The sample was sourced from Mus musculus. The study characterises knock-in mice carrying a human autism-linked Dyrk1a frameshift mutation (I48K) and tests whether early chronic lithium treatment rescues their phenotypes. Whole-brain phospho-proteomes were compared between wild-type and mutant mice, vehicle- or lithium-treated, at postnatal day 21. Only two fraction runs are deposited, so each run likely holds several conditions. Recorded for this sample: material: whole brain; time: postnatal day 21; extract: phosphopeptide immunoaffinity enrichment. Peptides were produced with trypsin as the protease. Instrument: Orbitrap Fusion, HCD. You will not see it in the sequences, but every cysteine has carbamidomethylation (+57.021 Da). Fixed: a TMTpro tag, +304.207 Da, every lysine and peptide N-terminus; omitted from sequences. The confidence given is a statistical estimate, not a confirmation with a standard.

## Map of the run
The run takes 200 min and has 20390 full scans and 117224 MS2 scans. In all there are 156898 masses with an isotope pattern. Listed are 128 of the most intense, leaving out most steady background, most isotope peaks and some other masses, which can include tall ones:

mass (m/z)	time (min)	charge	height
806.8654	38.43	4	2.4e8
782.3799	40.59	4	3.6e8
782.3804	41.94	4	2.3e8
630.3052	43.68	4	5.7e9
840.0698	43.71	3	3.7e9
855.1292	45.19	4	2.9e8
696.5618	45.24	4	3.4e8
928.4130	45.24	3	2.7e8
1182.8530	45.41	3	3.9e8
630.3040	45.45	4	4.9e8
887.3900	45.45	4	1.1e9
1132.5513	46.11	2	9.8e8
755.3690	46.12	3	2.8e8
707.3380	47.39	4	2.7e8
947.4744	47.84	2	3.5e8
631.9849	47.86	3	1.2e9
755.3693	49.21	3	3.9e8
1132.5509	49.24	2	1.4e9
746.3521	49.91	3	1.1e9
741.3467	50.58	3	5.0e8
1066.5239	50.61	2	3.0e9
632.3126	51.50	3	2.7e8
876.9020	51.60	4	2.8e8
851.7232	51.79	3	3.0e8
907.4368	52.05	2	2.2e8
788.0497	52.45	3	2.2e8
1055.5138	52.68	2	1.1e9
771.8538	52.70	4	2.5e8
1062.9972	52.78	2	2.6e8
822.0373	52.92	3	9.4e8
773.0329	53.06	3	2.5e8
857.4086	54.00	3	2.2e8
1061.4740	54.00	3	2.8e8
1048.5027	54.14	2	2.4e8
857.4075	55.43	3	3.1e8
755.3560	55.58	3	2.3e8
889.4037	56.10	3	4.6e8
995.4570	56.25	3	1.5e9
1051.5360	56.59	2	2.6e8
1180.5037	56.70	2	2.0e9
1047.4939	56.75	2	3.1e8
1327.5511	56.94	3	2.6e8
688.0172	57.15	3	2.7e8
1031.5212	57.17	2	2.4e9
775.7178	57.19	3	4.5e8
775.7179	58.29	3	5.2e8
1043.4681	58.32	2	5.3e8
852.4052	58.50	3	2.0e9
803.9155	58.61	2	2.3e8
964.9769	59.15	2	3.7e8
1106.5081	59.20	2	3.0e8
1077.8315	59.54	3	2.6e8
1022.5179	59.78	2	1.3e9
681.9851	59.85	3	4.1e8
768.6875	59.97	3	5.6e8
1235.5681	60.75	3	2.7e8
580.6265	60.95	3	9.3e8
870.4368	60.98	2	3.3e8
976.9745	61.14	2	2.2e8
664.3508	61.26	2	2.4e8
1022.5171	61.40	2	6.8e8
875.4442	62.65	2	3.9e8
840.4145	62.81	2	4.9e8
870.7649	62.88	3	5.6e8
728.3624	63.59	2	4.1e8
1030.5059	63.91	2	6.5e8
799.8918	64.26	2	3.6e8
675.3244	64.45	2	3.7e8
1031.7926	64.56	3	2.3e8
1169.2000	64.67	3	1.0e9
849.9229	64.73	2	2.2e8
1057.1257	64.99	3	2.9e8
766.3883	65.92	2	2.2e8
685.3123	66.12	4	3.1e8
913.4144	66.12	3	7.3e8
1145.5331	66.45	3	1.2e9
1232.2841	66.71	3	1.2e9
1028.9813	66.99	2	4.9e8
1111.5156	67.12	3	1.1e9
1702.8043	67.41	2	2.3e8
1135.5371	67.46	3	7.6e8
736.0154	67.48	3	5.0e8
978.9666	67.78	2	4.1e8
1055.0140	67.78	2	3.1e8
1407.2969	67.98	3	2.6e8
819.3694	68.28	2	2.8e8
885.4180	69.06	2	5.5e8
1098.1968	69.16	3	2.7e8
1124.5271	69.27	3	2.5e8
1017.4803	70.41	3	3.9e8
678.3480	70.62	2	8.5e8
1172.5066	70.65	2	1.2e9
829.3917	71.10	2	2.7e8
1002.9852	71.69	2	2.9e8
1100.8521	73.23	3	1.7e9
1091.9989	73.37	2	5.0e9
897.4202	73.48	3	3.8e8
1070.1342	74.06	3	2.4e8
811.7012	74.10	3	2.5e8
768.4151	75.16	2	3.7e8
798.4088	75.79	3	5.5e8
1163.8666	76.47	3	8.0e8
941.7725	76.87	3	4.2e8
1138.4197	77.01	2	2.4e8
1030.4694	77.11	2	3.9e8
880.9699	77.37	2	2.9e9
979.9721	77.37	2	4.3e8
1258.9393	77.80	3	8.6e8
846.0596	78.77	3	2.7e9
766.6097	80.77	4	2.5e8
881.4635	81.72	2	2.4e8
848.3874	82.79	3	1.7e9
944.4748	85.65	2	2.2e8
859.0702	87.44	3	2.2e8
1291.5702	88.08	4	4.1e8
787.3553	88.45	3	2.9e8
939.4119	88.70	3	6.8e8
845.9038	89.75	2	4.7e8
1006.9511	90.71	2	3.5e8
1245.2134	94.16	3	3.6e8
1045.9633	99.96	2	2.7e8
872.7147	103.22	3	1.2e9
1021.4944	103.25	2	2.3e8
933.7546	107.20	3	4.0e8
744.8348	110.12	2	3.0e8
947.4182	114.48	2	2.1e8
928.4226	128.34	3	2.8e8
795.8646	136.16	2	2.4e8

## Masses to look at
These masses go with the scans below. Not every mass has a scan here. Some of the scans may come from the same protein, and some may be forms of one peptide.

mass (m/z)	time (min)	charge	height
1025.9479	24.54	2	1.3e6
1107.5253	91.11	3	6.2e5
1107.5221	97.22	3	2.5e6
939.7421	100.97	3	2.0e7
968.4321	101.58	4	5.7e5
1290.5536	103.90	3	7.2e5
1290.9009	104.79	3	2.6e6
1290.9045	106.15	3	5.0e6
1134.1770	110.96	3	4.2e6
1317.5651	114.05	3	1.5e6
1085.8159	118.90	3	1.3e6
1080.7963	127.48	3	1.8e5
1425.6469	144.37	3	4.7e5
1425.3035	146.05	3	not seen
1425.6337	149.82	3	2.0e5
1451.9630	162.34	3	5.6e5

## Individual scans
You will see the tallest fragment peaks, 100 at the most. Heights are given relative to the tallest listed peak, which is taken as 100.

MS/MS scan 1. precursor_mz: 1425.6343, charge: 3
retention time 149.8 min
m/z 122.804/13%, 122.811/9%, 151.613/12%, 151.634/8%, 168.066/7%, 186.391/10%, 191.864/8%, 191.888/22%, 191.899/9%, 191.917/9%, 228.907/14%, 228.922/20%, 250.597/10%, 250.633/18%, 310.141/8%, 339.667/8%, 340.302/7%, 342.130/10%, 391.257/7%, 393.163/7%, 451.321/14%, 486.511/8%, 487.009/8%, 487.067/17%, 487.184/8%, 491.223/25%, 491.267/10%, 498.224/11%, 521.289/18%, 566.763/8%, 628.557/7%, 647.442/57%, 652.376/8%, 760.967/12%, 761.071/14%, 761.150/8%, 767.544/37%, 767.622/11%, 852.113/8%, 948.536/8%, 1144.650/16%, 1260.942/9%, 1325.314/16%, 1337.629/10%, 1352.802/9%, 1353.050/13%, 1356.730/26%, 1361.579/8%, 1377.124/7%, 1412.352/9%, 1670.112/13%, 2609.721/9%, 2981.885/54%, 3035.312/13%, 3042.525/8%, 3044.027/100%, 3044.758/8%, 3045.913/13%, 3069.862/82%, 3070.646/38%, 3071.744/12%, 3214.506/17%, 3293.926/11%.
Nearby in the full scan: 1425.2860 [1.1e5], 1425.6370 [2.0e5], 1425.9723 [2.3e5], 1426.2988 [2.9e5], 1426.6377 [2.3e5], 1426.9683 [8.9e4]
Assignments:
mz,ion
451.321,y1
521.289,b2
647.442,y3
948.536,y6
1144.650,y8
1356.730,y10
Matches:
- TDPACLET[+79.9663]GQDSEDDSGEPEDWVPDPVDADPVK isolated at M+1, probability 0.30
- TDPACLETGQDS[+79.9663]EDDSGEPEDWVPDPVDADPVK isolated at M+1, probability 0.15
- TDPACLETGQDSEDDS[+79.9663]GEPEDWVPDPVDADPVK isolated at M+1, probability 0.10
From: Anaphase-promoting complex subunit 2 (Anapc2, Q8BZQ7), if the peptide is right

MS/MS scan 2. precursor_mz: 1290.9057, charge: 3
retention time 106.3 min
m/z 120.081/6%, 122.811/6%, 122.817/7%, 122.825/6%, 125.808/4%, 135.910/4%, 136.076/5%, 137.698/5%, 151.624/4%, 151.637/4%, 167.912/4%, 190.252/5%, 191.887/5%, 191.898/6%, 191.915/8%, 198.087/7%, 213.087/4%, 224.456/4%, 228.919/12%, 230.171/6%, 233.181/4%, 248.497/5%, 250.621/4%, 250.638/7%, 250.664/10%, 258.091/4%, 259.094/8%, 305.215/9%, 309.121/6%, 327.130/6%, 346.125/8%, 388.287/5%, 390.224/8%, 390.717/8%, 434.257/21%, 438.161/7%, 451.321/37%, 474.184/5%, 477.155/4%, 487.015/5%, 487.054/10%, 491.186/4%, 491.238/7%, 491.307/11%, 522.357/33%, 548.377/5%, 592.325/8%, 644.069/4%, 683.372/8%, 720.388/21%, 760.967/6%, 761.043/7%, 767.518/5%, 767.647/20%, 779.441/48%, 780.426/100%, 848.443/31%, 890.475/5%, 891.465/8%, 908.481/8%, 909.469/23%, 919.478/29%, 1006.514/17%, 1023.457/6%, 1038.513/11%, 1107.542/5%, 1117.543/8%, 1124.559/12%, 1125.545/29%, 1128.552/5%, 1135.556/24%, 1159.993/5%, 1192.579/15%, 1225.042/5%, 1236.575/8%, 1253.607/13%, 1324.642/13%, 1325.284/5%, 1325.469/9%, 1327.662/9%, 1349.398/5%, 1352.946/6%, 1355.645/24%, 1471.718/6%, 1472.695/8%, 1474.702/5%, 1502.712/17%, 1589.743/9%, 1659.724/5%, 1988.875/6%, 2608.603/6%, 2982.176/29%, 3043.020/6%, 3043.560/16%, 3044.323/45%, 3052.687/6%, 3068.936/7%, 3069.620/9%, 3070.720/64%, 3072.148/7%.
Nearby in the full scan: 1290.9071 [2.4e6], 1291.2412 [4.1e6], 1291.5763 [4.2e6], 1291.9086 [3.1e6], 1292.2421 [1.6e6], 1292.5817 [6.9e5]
Assignments:
mz,ion
120.081,immonium F
136.076,immonium Y
305.215,tag ion
346.125,int Q[+0.9840]SE
390.224,y4^2
434.257,b1
451.321,y1
522.357,y2
592.325,b3
720.388,b4
779.441,y4
848.443,b5
890.475,y5-H2O
891.465,y5-NH3
908.481,y5
919.478,b6
1006.514,b7
1107.542,y7-NH3
1117.543,b8-H2O
1124.559,y7
1135.556,b8
1192.579,b9
1236.575,y8-NH3
1253.607,y8
1324.642,y9
1355.645,b10
1471.718,y10
1502.712,b11
1589.743,b12
Matches:
- EGTQQASEGYFSQS[+79.9663]QEEEFAQ[+0.9840]SEEPCAK, probability 0.90
From: a variant or close relative of Drebrin (Dbn1, Q9QXS6)

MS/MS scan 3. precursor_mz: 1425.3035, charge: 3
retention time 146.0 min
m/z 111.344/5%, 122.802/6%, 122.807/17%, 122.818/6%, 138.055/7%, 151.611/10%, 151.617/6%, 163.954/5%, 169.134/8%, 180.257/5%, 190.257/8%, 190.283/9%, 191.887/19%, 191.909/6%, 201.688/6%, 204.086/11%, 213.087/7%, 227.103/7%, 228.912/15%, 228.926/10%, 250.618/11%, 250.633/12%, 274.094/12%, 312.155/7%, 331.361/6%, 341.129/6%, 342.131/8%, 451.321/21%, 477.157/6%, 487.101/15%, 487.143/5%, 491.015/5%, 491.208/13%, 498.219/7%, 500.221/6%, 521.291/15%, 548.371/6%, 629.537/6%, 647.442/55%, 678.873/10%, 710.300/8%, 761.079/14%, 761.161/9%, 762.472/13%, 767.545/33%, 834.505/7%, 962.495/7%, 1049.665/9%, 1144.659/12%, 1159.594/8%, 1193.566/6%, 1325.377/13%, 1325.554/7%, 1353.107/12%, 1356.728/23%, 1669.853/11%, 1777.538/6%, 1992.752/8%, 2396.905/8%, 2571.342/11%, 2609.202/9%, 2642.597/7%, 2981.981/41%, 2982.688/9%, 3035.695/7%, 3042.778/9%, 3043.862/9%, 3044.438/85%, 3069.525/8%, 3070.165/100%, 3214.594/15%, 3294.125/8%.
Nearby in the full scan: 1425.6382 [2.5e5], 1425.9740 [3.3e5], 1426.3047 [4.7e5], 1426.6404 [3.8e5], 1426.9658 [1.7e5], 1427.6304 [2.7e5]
Assignments:
mz,ion
451.321,y1
521.291,b2
647.442,y3
678.873,y10^2
762.472,y4
962.495,b6
1144.659,y8
1356.728,y10
Matches:
- TDPACLET[+79.9663]GQDSEDDSGEPEDWVPDPVDADPVK, probability 0.30
- TDPACLETGQDS[+79.9663]EDDSGEPEDWVPDPVDADPVK, probability 0.15
- TDPACLETGQDSEDDS[+79.9663]GEPEDWVPDPVDADPVK, probability 0.10
From: Anaphase-promoting complex subunit 2 (Anapc2, Q8BZQ7), if the peptide is right

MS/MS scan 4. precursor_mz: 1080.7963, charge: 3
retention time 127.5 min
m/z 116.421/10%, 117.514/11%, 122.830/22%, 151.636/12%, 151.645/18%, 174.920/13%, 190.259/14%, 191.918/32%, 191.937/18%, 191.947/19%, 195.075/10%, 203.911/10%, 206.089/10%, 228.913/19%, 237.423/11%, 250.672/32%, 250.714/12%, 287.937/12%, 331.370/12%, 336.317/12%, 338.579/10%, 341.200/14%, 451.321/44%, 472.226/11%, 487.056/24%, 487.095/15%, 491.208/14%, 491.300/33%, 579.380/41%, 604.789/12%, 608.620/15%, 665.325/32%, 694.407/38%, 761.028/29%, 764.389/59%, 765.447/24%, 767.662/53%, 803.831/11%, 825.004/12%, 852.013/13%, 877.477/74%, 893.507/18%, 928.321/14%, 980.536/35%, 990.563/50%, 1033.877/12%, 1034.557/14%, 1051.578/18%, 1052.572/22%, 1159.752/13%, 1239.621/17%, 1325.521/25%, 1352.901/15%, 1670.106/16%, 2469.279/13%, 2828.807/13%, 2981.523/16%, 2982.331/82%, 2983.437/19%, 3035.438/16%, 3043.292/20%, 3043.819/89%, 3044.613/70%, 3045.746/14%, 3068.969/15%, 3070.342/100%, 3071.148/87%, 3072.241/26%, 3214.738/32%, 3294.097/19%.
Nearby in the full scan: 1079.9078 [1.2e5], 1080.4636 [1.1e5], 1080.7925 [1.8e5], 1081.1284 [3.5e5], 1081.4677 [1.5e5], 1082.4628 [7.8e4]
Assignments:
mz,ion
451.321,y1
579.380,y2
665.325,b3
694.407,y3
764.389,b4
765.447,y4
877.477,b5
893.507,y5
980.536,y6
990.563,b6
1034.557,y7-NH3
1051.578,y7
1052.572,y7 isotope
1239.621,y9
Matches:
- DNMVLIDS[+79.9663]DDES[+79.9663]DSGMASQADQK isolated at M+1, probability 0.55
- DNMVLIDS[+79.9663]DDESDS[+79.9663]GMASQADQK isolated at M+1, probability 0.35
- DNMVLIDSDDES[+79.9663]DS[+79.9663]GMASQADQK isolated at M+1, probability 0.05
From: Anaphase-promoting complex subunit 2 (Anapc2, Q8BZQ7)

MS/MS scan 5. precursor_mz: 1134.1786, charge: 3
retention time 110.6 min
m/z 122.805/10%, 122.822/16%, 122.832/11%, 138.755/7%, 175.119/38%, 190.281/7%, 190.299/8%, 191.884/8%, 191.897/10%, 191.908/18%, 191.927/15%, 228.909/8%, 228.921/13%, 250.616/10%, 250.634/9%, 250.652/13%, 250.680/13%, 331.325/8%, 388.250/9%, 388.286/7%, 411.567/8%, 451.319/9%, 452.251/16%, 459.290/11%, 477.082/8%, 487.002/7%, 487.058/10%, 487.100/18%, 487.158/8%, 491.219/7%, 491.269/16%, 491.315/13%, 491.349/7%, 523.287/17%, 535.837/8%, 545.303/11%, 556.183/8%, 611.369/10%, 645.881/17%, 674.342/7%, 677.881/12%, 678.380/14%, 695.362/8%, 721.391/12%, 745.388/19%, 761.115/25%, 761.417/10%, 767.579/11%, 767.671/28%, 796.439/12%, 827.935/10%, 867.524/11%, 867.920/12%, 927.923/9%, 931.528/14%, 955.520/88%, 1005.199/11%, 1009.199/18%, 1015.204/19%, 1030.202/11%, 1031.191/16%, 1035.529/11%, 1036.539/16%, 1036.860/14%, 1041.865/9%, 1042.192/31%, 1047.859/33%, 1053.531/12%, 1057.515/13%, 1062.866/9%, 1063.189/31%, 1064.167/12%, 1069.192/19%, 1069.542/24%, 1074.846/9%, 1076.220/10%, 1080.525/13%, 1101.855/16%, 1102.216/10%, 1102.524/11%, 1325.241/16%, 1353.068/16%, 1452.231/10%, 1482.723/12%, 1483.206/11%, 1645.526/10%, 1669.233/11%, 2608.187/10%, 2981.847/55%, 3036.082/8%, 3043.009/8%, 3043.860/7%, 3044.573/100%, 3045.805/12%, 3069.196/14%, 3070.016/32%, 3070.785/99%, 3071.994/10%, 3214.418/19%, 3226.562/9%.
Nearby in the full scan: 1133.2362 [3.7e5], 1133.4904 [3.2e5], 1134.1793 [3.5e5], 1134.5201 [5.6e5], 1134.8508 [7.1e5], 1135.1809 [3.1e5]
Assignments:
mz,ion
175.119,y1
452.251,b1
459.290,b2-CH4SO
523.287,b2
545.303,y4
674.342,y5
677.881,b10-H3PO4^2
678.380,b10-H3PO4^2 isotope
721.391,b4
745.388,y6
867.524,b6-CH4SO
931.528,b6
955.520,y8
Matches:
- M[+15.9949]APTPIPTRS[+79.9663]PS[+79.9663]DSSTAST[+79.9663]PIAEQIER, probability 0.10
- M[+15.9949]APTPIPTRS[+79.9663]PSDS[+79.9663]STAST[+79.9663]PIAEQIER, probability 0.10
- M[+15.9949]APTPIPTRS[+79.9663]PSDSS[+79.9663]TAST[+79.9663]PIAEQIER, probability 0.10
- M[+15.9949]APTPIPTRS[+79.9663]PSDSSTAS[+79.9663]T[+79.9663]PIAEQIER, probability 0.10
From: Drebrin (Dbn1, Q9QXS6), if the peptide is right

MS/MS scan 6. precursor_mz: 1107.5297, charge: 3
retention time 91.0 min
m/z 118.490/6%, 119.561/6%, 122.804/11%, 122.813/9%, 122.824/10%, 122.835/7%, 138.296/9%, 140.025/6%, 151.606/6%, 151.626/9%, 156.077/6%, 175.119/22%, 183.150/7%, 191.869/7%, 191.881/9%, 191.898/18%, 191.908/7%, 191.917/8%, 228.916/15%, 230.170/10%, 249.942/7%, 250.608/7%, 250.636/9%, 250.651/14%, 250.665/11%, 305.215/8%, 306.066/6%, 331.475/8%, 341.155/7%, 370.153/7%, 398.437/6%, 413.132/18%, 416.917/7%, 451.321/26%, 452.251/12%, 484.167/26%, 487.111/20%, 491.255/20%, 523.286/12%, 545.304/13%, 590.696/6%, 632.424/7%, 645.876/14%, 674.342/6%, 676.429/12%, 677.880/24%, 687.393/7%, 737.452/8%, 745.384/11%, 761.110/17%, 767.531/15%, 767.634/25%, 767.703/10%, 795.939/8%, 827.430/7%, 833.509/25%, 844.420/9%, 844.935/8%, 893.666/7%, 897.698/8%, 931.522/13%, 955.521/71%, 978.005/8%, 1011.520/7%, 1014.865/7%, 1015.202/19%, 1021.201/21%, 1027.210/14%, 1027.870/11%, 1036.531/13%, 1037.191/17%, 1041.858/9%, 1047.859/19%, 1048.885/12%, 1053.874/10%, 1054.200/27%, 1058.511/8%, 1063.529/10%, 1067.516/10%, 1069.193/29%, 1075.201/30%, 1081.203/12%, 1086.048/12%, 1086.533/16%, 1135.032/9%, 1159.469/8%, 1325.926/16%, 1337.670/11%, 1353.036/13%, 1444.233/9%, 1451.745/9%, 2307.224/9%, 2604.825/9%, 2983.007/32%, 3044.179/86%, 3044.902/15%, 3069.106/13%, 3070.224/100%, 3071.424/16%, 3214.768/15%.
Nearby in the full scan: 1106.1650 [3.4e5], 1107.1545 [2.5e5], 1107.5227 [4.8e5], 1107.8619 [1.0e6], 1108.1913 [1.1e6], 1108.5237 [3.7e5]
Assignments:
mz,ion
175.119,y1
305.215,tag ion
452.251,b1
523.286,b2
545.304,y4
674.342,y5
677.880,b10-H3PO4^2
745.384,y6
827.430,b13-H3PO4^2
931.522,b6
955.521,y8
Matches:
- M[+15.9949]APTPIPTRS[+79.9663]PSDSSTAST[+79.9663]PIAEQIER, probability 0.35
- M[+15.9949]APTPIPTRS[+79.9663]PSDSS[+79.9663]TASTPIAEQIER, probability 0.15
- M[+15.9949]APTPIPTRS[+79.9663]PSDS[+79.9663]STASTPIAEQIER, probability 0.10
- M[+15.9949]APTPIPTRS[+79.9663]PSDSSTAS[+79.9663]TPIAEQIER, probability 0.10
From: Drebrin (Dbn1, Q9QXS6), if the peptide is right

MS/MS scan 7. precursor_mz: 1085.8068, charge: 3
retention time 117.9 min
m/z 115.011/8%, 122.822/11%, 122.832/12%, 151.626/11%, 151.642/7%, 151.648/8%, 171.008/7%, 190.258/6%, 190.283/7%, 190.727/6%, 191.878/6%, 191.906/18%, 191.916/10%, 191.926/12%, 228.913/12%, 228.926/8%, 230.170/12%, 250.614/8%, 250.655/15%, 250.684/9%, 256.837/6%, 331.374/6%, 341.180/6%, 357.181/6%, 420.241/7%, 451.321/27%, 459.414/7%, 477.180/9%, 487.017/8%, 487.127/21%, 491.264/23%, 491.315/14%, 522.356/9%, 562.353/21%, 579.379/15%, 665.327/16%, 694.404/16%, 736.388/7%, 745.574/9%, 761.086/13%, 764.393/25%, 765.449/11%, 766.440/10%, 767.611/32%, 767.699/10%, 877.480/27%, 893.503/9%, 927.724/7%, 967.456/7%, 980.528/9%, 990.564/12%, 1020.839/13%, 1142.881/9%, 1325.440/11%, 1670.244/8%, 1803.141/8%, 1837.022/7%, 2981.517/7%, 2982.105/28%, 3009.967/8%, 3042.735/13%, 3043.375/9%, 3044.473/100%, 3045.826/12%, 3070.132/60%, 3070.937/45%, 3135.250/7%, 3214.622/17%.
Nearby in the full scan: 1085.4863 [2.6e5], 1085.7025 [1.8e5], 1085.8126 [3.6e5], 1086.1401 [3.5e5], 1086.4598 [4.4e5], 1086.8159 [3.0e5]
Assignments:
mz,ion
420.241,b1
451.321,y1
562.353,y2-NH3
579.379,y2
665.327,b3
694.404,y3
764.393,b4
765.449,y4
877.480,b5
893.503,y5
980.528,y6
990.564,b6
Matches:
- DNMVLIDS[+79.9663]DDES[+79.9663]DSGM[+15.9949]ASQADQK, probability 0.40
- DNMVLIDS[+79.9663]DDESDS[+79.9663]GM[+15.9949]ASQADQK, probability 0.35
- DNMVLIDSDDES[+79.9663]DS[+79.9663]GM[+15.9949]ASQADQK, probability 0.10
From: Anaphase-promoting complex subunit 2 (Anapc2, Q8BZQ7)

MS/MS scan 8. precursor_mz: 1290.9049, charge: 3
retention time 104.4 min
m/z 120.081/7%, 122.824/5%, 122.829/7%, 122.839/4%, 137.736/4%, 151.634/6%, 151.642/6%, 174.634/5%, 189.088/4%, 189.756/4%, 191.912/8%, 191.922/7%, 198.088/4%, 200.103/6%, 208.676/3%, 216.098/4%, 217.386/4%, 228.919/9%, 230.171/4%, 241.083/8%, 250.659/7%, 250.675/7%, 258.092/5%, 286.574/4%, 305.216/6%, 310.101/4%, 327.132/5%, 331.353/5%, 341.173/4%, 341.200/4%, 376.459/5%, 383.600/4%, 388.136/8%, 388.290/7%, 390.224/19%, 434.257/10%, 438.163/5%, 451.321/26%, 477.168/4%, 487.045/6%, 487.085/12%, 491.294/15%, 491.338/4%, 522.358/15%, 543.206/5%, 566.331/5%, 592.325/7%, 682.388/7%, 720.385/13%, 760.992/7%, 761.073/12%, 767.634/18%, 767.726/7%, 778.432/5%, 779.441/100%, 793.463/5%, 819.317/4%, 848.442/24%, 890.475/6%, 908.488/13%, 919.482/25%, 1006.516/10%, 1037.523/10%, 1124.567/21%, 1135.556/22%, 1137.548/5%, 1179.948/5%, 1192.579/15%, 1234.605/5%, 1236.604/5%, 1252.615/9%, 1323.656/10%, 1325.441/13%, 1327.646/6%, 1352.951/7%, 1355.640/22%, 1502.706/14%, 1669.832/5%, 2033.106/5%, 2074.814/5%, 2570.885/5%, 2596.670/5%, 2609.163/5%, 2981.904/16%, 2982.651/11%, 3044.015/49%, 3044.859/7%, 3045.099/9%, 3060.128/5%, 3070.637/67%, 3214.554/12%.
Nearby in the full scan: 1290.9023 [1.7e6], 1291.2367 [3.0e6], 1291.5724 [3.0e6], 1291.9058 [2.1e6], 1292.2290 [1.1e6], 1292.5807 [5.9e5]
Assignments:
mz,ion
120.081,immonium F
198.088,int SQ-H2O
200.103,int QA
216.098,int SQ
258.092,int PC
305.216,tag ion
388.136,int EEE
390.224,y4^2
434.257,b1
451.321,y1
522.358,y2
592.325,b3
682.388,y3
720.385,b4
779.441,y4
848.442,b5
890.475,y5-H2O
908.488,y5
919.482,b6
1006.516,b7
1037.523,y6
1124.567,y7
1135.556,b8
1192.579,b9
1234.605,y8-H2O
1252.615,y8
1323.656,y9
1327.646,a10
1355.640,b10
1502.706,b11
Matches:
- EGTQQASEGYFSQS[+79.9663]QEEEFAQSEEPCAK isolated at M+1, probability 0.65
- EGTQQASEGYFS[+79.9663]QSQEEEFAQSEEPCAK isolated at M+1, probability 0.30
From: a variant or close relative of Drebrin (Dbn1, Q9QXS6)

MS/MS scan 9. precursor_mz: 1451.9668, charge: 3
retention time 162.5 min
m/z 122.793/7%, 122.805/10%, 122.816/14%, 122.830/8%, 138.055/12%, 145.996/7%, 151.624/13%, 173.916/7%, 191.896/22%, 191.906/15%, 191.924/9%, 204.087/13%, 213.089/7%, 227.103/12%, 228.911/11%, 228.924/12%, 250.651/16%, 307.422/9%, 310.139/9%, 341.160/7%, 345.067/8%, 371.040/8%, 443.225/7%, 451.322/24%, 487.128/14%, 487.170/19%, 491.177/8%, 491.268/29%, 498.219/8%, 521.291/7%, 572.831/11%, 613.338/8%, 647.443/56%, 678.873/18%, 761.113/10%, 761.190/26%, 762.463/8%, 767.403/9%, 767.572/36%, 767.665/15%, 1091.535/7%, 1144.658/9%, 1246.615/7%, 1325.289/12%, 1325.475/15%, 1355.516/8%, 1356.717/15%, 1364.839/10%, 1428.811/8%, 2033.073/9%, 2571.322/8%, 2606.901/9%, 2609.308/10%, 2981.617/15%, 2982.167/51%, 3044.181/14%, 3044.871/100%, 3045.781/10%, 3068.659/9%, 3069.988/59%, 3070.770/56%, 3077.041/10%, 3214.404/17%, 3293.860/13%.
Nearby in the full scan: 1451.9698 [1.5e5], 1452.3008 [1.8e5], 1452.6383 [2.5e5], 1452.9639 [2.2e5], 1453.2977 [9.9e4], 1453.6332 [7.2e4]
Assignments:
mz,ion
451.322,y1
521.291,b2
572.831,y8^2
647.443,y3
678.873,y10^2
762.463,y4
1091.535,b7
1144.658,y8
Matches:
- TDPACLET[+79.9663]GQDS[+79.9663]EDDSGEPEDWVPDPVDADPVK, probability 0.25
- TDPACLET[+79.9663]GQDSEDDS[+79.9663]GEPEDWVPDPVDADPVK, probability 0.20
- TDPACLETGQDS[+79.9663]EDDS[+79.9663]GEPEDWVPDPVDADPVK, probability 0.10
From: Anaphase-promoting complex subunit 2 (Anapc2, Q8BZQ7), if the peptide is right

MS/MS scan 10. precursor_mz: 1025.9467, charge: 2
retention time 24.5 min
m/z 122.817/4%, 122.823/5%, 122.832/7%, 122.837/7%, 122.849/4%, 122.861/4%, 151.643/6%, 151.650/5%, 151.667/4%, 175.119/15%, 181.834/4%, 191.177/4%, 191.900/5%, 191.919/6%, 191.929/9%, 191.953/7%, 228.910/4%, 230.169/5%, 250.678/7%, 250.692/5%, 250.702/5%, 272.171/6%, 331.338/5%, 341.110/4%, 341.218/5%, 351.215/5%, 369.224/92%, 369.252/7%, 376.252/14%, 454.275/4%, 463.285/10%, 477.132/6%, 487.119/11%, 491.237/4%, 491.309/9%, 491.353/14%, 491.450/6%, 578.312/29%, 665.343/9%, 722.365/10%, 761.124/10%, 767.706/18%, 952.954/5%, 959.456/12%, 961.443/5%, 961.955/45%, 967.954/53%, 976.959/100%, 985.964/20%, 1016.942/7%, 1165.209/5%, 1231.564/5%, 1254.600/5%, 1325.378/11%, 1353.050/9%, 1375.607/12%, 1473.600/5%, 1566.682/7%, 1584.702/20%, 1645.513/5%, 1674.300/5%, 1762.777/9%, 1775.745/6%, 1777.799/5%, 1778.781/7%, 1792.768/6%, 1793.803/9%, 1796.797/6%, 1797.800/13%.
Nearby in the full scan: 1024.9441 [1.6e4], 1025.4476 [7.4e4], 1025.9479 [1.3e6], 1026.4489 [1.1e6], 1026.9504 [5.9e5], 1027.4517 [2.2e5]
Assignments:
mz,ion
175.119,y1
272.171,y2
351.215,y3-H2O
369.224,y3
376.252,b1
463.285,b2
578.312,b3
665.343,b4
722.365,b5
976.959,precursor-H3PO4^2
1016.942,precursor-H2O^2
1231.564,y13-H3PO4
1375.607,y15-H3PO4
1473.600,y15
1584.702,b15-H3PO4
Matches:
- ASDSGPSSSSSSSSS[+79.9663]PPR, probability 0.75
From: Drebrin (Dbn1, Q9QXS6), if the peptide is right

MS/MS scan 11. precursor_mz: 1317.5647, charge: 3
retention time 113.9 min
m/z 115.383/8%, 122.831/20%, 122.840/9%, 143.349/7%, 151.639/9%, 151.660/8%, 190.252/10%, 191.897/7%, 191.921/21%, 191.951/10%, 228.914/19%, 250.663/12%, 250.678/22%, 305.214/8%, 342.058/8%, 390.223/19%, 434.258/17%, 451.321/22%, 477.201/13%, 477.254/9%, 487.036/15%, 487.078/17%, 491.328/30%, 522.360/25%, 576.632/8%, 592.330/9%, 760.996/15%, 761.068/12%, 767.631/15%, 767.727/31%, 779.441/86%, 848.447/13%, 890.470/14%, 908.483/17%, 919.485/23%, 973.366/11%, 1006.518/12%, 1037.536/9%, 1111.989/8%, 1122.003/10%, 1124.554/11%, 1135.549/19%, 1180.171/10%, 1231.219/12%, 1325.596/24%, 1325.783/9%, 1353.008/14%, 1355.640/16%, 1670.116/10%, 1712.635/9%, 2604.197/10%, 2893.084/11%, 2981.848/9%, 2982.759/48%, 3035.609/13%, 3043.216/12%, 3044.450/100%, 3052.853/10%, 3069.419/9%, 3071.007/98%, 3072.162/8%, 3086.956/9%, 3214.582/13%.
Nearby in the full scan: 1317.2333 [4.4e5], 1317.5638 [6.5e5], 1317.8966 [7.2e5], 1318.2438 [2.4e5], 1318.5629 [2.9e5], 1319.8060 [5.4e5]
Assignments:
mz,ion
305.214,tag ion
390.223,y4^2
434.258,b1
451.321,y1
477.201,int EEFA
522.360,y2
592.330,b3
779.441,y4
848.447,b5
890.470,y5-H2O
908.483,y5
919.485,b6
1006.518,b7
1037.536,y6
1124.554,y7
1135.549,b8
1355.640,b10
Matches:
- EGTQQASEGYFS[+79.9663]QS[+79.9663]QEEEFAQSEEPCAK isolated at M+1, probability 0.75
From: a variant or close relative of Drebrin (Dbn1, Q9QXS6), if the peptide is right

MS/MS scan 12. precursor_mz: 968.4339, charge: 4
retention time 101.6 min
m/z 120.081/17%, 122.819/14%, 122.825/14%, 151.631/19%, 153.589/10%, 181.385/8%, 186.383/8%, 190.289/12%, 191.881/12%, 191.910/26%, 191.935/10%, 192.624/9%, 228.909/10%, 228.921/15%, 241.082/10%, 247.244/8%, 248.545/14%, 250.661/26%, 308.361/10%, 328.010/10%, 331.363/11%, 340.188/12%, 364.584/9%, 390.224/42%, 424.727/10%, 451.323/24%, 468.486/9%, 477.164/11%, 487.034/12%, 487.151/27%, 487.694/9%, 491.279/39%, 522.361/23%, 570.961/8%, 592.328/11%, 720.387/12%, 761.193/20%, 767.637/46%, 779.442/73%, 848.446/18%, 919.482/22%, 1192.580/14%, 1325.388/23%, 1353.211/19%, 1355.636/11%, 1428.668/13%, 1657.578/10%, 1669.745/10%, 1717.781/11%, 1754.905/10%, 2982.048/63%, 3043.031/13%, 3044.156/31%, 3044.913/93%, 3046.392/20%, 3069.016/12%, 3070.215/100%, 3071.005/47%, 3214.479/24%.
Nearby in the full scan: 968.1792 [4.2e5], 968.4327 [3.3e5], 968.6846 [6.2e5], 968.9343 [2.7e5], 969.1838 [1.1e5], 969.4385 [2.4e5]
Assignments:
mz,ion
120.081,immonium F
390.224,y4^2
451.323,y1
491.279,b2
522.361,y2
592.328,b3
720.387,b4
779.442,y4
848.446,b5
919.482,b6
1192.580,b9
1355.636,b10
1669.745,y27-H3PO4^2
Matches:
- EGTQQASEGYFSQSQEEEFAQS[+79.9663]EEPCAK isolated at M+1, probability 0.35
- EGTQQASEGYFSQS[+79.9663]QEEEFAQSEEPCAK isolated at M+1, probability 0.25
- EGTQQASEGYFS[+79.9663]QSQEEEFAQSEEPCAK isolated at M+1, probability 0.20
From: a variant or close relative of Drebrin (Dbn1, Q9QXS6)

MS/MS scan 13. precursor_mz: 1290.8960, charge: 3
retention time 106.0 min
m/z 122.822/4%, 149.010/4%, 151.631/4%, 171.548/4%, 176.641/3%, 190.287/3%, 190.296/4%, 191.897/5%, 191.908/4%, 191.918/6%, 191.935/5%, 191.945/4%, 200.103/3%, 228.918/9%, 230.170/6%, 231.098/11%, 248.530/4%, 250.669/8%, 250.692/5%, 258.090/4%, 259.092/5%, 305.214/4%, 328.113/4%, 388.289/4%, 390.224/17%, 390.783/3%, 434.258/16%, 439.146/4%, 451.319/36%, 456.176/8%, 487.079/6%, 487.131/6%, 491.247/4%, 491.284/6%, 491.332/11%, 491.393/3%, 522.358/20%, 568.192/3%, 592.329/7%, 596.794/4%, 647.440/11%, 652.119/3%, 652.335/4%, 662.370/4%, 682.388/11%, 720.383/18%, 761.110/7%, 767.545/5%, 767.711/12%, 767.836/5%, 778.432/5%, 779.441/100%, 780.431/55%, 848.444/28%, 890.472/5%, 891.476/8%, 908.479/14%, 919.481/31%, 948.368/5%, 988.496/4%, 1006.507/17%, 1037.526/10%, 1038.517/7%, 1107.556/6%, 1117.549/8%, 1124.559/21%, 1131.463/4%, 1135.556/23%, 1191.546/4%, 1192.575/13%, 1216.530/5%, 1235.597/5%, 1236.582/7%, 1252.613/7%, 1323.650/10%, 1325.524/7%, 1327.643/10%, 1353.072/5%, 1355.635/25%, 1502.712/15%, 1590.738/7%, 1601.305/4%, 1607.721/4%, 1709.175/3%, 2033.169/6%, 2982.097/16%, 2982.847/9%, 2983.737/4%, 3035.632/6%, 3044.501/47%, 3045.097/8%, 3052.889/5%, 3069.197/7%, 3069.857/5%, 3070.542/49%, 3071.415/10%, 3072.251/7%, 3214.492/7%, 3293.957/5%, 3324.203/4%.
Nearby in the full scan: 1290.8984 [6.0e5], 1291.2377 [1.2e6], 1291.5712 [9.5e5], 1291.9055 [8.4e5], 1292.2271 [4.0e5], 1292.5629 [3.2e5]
Assignments:
mz,ion
200.103,int QA
231.098,int EE-CO
258.090,int PC
259.092,int EE
305.214,tag ion
390.224,y4^2
434.258,b1
451.319,y1
491.284,b2
522.358,y2
592.329,b3
682.388,y3
720.383,b4
779.441,y4
848.444,b5
890.472,y5-H2O
891.476,y5-H2O isotope
908.479,y5
919.481,b6
988.496,b7-H2O
1006.507,b7
1037.526,y6
1107.556,a8
1117.549,b8-H2O
1124.559,y7
1135.556,b8
1192.575,b9
1235.597,y8-NH3
1252.613,y8
1323.650,y9
1327.643,a10
1355.635,b10
1502.712,b11
Matches:
- EGTQQASEGYFSQS[+79.9663]QEEEFAQSEEPCAK isolated at M+1, probability 0.55
- EGTQQASEGYFS[+79.9663]QSQEEEFAQSEEPCAK isolated at M+1, probability 0.25
- EGTQQASEGYFS[+79.9663]QSQ[+0.9840]EEEFAQSEEPCAK, probability 0.10
- EGTQQASEGYFS[+79.9663]Q[+0.9840]SQEEEFAQSEEPCAK, probability 0.10
From: a variant or close relative of Drebrin (Dbn1, Q9QXS6)

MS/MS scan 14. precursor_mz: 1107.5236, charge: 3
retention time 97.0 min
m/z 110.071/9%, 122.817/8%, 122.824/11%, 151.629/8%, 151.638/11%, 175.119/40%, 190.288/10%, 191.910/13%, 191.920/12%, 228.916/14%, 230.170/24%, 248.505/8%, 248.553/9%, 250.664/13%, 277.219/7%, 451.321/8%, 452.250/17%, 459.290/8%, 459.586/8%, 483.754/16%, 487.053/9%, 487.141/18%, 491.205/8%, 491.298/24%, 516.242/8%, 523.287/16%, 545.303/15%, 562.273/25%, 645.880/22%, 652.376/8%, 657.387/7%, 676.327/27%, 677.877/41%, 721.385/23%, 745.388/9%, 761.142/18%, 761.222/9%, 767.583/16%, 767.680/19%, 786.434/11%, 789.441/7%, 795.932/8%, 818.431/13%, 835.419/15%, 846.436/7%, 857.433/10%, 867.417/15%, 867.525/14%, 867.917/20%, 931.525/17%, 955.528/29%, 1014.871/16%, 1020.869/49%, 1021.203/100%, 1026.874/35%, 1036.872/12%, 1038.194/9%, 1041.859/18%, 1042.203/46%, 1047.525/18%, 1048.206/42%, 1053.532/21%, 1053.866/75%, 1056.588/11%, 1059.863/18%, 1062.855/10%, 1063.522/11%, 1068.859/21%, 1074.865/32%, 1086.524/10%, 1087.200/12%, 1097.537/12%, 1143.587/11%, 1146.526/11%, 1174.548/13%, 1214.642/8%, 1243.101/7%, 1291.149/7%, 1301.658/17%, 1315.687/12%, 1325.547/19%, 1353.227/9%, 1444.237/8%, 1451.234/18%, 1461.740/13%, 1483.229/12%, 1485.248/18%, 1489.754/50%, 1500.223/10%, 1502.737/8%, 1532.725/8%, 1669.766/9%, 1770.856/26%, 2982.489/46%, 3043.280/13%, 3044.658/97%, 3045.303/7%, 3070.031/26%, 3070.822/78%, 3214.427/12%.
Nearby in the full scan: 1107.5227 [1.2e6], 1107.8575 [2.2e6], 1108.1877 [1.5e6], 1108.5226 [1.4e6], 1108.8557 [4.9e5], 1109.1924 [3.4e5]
Assignments:
mz,ion
175.119,y1
452.250,b1
459.290,b2-CH4SO
523.287,b2
545.303,y4
657.387,b4-CH4SO
677.877,b10-H3PO4^2
721.385,b4
745.388,y6
818.431,b5
867.417,b13-H3PO4^2
867.525,b6-CH4SO
867.917,b13-H3PO4^2 isotope
931.525,b6
955.528,y8
1056.588,y9
1074.865,precursor-H3PO4^3
1143.587,y10
1146.526,y21-H3PO4^2
1214.642,y11
1315.687,y12
1489.754,y14
1532.725,b11-NH3
1770.856,y17-H3PO4
Matches:
- M[+15.9949]APTPIPTRS[+79.9663]PS[+79.9663]DSSTASTPIAEQIER, probability 0.95
From: Drebrin (Dbn1, Q9QXS6)

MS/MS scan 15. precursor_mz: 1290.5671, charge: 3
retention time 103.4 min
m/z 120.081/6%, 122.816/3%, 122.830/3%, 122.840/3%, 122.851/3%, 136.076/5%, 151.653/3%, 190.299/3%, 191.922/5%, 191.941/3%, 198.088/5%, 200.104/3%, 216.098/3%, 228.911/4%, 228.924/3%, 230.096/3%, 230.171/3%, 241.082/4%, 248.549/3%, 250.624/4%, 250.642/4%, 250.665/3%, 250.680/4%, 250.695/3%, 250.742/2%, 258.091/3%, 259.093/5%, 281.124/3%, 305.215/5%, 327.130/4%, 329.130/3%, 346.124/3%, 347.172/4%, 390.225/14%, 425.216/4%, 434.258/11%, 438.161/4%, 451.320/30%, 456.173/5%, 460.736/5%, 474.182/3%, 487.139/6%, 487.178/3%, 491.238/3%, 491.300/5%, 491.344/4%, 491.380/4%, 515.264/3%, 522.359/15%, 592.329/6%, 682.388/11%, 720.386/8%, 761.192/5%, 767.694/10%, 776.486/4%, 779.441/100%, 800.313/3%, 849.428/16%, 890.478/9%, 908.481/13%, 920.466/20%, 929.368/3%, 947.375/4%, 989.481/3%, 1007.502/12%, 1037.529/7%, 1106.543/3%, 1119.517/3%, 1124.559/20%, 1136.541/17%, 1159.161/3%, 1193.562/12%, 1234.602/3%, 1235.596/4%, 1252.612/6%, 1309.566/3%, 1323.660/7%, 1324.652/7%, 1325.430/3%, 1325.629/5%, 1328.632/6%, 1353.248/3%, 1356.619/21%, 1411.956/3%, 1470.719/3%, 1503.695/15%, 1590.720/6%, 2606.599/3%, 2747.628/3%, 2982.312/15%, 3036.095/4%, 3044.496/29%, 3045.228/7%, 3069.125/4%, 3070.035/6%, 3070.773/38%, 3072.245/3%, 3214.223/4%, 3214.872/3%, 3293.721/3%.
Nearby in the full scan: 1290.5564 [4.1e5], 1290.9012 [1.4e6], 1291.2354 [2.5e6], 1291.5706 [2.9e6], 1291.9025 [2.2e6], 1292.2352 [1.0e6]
Assignments:
mz,ion
120.081,immonium F
136.076,immonium Y
305.215,tag ion
329.130,int PCA
346.124,int SEE
347.172,int FAQ
390.225,y4^2
434.258,b1
451.320,y1
474.182,int SQEE
522.359,y2
592.329,b3
682.388,y3
720.386,b4
779.441,y4
890.478,y5-H2O
908.481,y5
1037.529,y6
1106.543,y7-H2O
1124.559,y7
1234.602,y8-H2O
1235.596,y8-NH3
1252.612,y8
1323.660,y9
1324.652,y9 isotope
1470.719,y10
1590.720,y25-H3PO4^2
Matches:
- EGTQQAS[+79.9663]EGYFSQSQEEEFAQSEEPCAK, probability 0.25
- EGTQQASEGYFS[+79.9663]QSQEEEFAQSEEPCAK, probability 0.25
- EGTQQASEGYFSQS[+79.9663]QEEEFAQSEEPCAK, probability 0.20
- EGTQQASEGY[+79.9663]FSQSQEEEFAQSEEPCAK, probability 0.20
From: a variant or close relative of Drebrin (Dbn1, Q9QXS6)

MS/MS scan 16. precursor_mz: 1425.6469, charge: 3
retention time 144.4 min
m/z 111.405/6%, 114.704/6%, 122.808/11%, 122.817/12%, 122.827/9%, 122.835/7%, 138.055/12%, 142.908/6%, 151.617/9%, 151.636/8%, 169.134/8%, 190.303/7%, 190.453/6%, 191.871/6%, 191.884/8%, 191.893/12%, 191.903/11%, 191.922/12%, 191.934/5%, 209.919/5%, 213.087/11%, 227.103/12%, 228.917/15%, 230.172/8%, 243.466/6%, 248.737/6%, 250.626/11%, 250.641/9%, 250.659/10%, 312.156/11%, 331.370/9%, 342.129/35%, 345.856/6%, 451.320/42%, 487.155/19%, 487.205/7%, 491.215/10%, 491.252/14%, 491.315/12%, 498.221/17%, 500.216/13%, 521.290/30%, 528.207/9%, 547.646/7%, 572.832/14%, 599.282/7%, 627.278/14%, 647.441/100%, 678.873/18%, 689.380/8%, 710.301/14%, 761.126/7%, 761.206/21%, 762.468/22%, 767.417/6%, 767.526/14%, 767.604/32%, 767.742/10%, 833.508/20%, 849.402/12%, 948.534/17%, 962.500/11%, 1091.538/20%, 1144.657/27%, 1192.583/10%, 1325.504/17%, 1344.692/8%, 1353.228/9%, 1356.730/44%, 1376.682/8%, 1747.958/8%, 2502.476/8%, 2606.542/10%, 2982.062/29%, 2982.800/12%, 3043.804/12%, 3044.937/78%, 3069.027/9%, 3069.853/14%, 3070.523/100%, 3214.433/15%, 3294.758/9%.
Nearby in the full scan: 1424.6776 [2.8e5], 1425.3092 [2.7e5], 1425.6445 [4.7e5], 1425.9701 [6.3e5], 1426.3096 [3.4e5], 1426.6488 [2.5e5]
Assignments:
mz,ion
312.156,int VPD
342.129,int PED
451.320,y1
498.221,int PVDAD
521.290,b2
528.207,int PEDW
572.832,y8^2
627.278,int PEDWV
647.441,y3
678.873,y10^2
689.380,b4
762.468,y4
833.508,y5
849.402,b5
948.534,y6
962.500,b6
1091.538,b7
1144.657,y8
1192.583,b8
1356.730,y10
3214.433,y27-H3PO4
Matches:
- TDPACLETGQDS[+79.9663]EDDSGEPEDWVPDPVDADPVK isolated at M+1, probability 0.50
- TDPACLETGQDSEDDS[+79.9663]GEPEDWVPDPVDADPVK isolated at M+1, probability 0.35
From: Anaphase-promoting complex subunit 2 (Anapc2, Q8BZQ7)

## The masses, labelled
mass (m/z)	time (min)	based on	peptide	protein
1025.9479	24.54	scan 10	ASDSGPSSSSSSSSS[+79.9663]PPR (uncertain)	Dbn1, if the peptide is right
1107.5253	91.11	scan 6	M[+15.9949]APTPIPTRS[+79.9663]PSDSSTAST[+79.9663]PIAEQIER (only a guess)	Dbn1, if the peptide is right
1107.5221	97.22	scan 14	M[+15.9949]APTPIPTRS[+79.9663]PS[+79.9663]DSSTASTPIAEQIER	Dbn1
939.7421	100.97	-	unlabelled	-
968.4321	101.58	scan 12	EGTQQASEGYFSQSQEEEFAQS[+79.9663]EEPCAK isolated at M+1 (site uncertain)	a variant or close relative of Dbn1
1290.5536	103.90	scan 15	EGTQQAS[+79.9663]EGYFSQSQEEEFAQSEEPCAK (site uncertain)	a variant or close relative of Dbn1
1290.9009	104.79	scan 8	EGTQQASEGYFSQS[+79.9663]QEEEFAQSEEPCAK isolated at M+1 (site uncertain)	a variant or close relative of Dbn1
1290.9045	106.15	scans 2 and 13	EGTQQASEGYFSQS[+79.9663]QEEEFAQ[+0.9840]SEEPCAK	a variant or close relative of Dbn1
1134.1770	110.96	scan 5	M[+15.9949]APTPIPTRS[+79.9663]PS[+79.9663]DSSTAST[+79.9663]PIAEQIER (only a guess)	Dbn1, if the peptide is right
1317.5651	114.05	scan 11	EGTQQASEGYFS[+79.9663]QS[+79.9663]QEEEFAQSEEPCAK isolated at M+1 (uncertain)	a variant or close relative of Dbn1, if the peptide is right
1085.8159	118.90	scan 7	DNMVLIDS[+79.9663]DDES[+79.9663]DSGM[+15.9949]ASQADQK (site uncertain)	Anapc2
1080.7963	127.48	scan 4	DNMVLIDS[+79.9663]DDES[+79.9663]DSGMASQADQK isolated at M+1 (site uncertain)	Anapc2
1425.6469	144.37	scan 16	TDPACLETGQDS[+79.9663]EDDSGEPEDWVPDPVDADPVK isolated at M+1 (site uncertain)	Anapc2
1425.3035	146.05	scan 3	TDPACLET[+79.9663]GQDSEDDSGEPEDWVPDPVDADPVK (only a guess)	Anapc2, if the peptide is right
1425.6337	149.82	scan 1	TDPACLET[+79.9663]GQDSEDDSGEPEDWVPDPVDADPVK isolated at M+1 (only a guess)	Anapc2, if the peptide is right
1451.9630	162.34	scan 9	TDPACLET[+79.9663]GQDS[+79.9663]EDDSGEPEDWVPDPVDADPVK (only a guess)	Anapc2, if the peptide is right

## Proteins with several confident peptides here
- Scans 2, 8, 12, 13, 14 and 15: 2 peptides of Drebrin (Dbn1, Q9QXS6) or of its close relatives. Scans 5, 6, 10 and 11 may belong here too.
- Scans 4, 7 and 16: 2 peptides of Anaphase-promoting complex subunit 2 (Anapc2, Q8BZQ7). These scans cover residues 474-506 and 740-762 of its 837 residues. Scans 1, 3 and 9 may belong here too.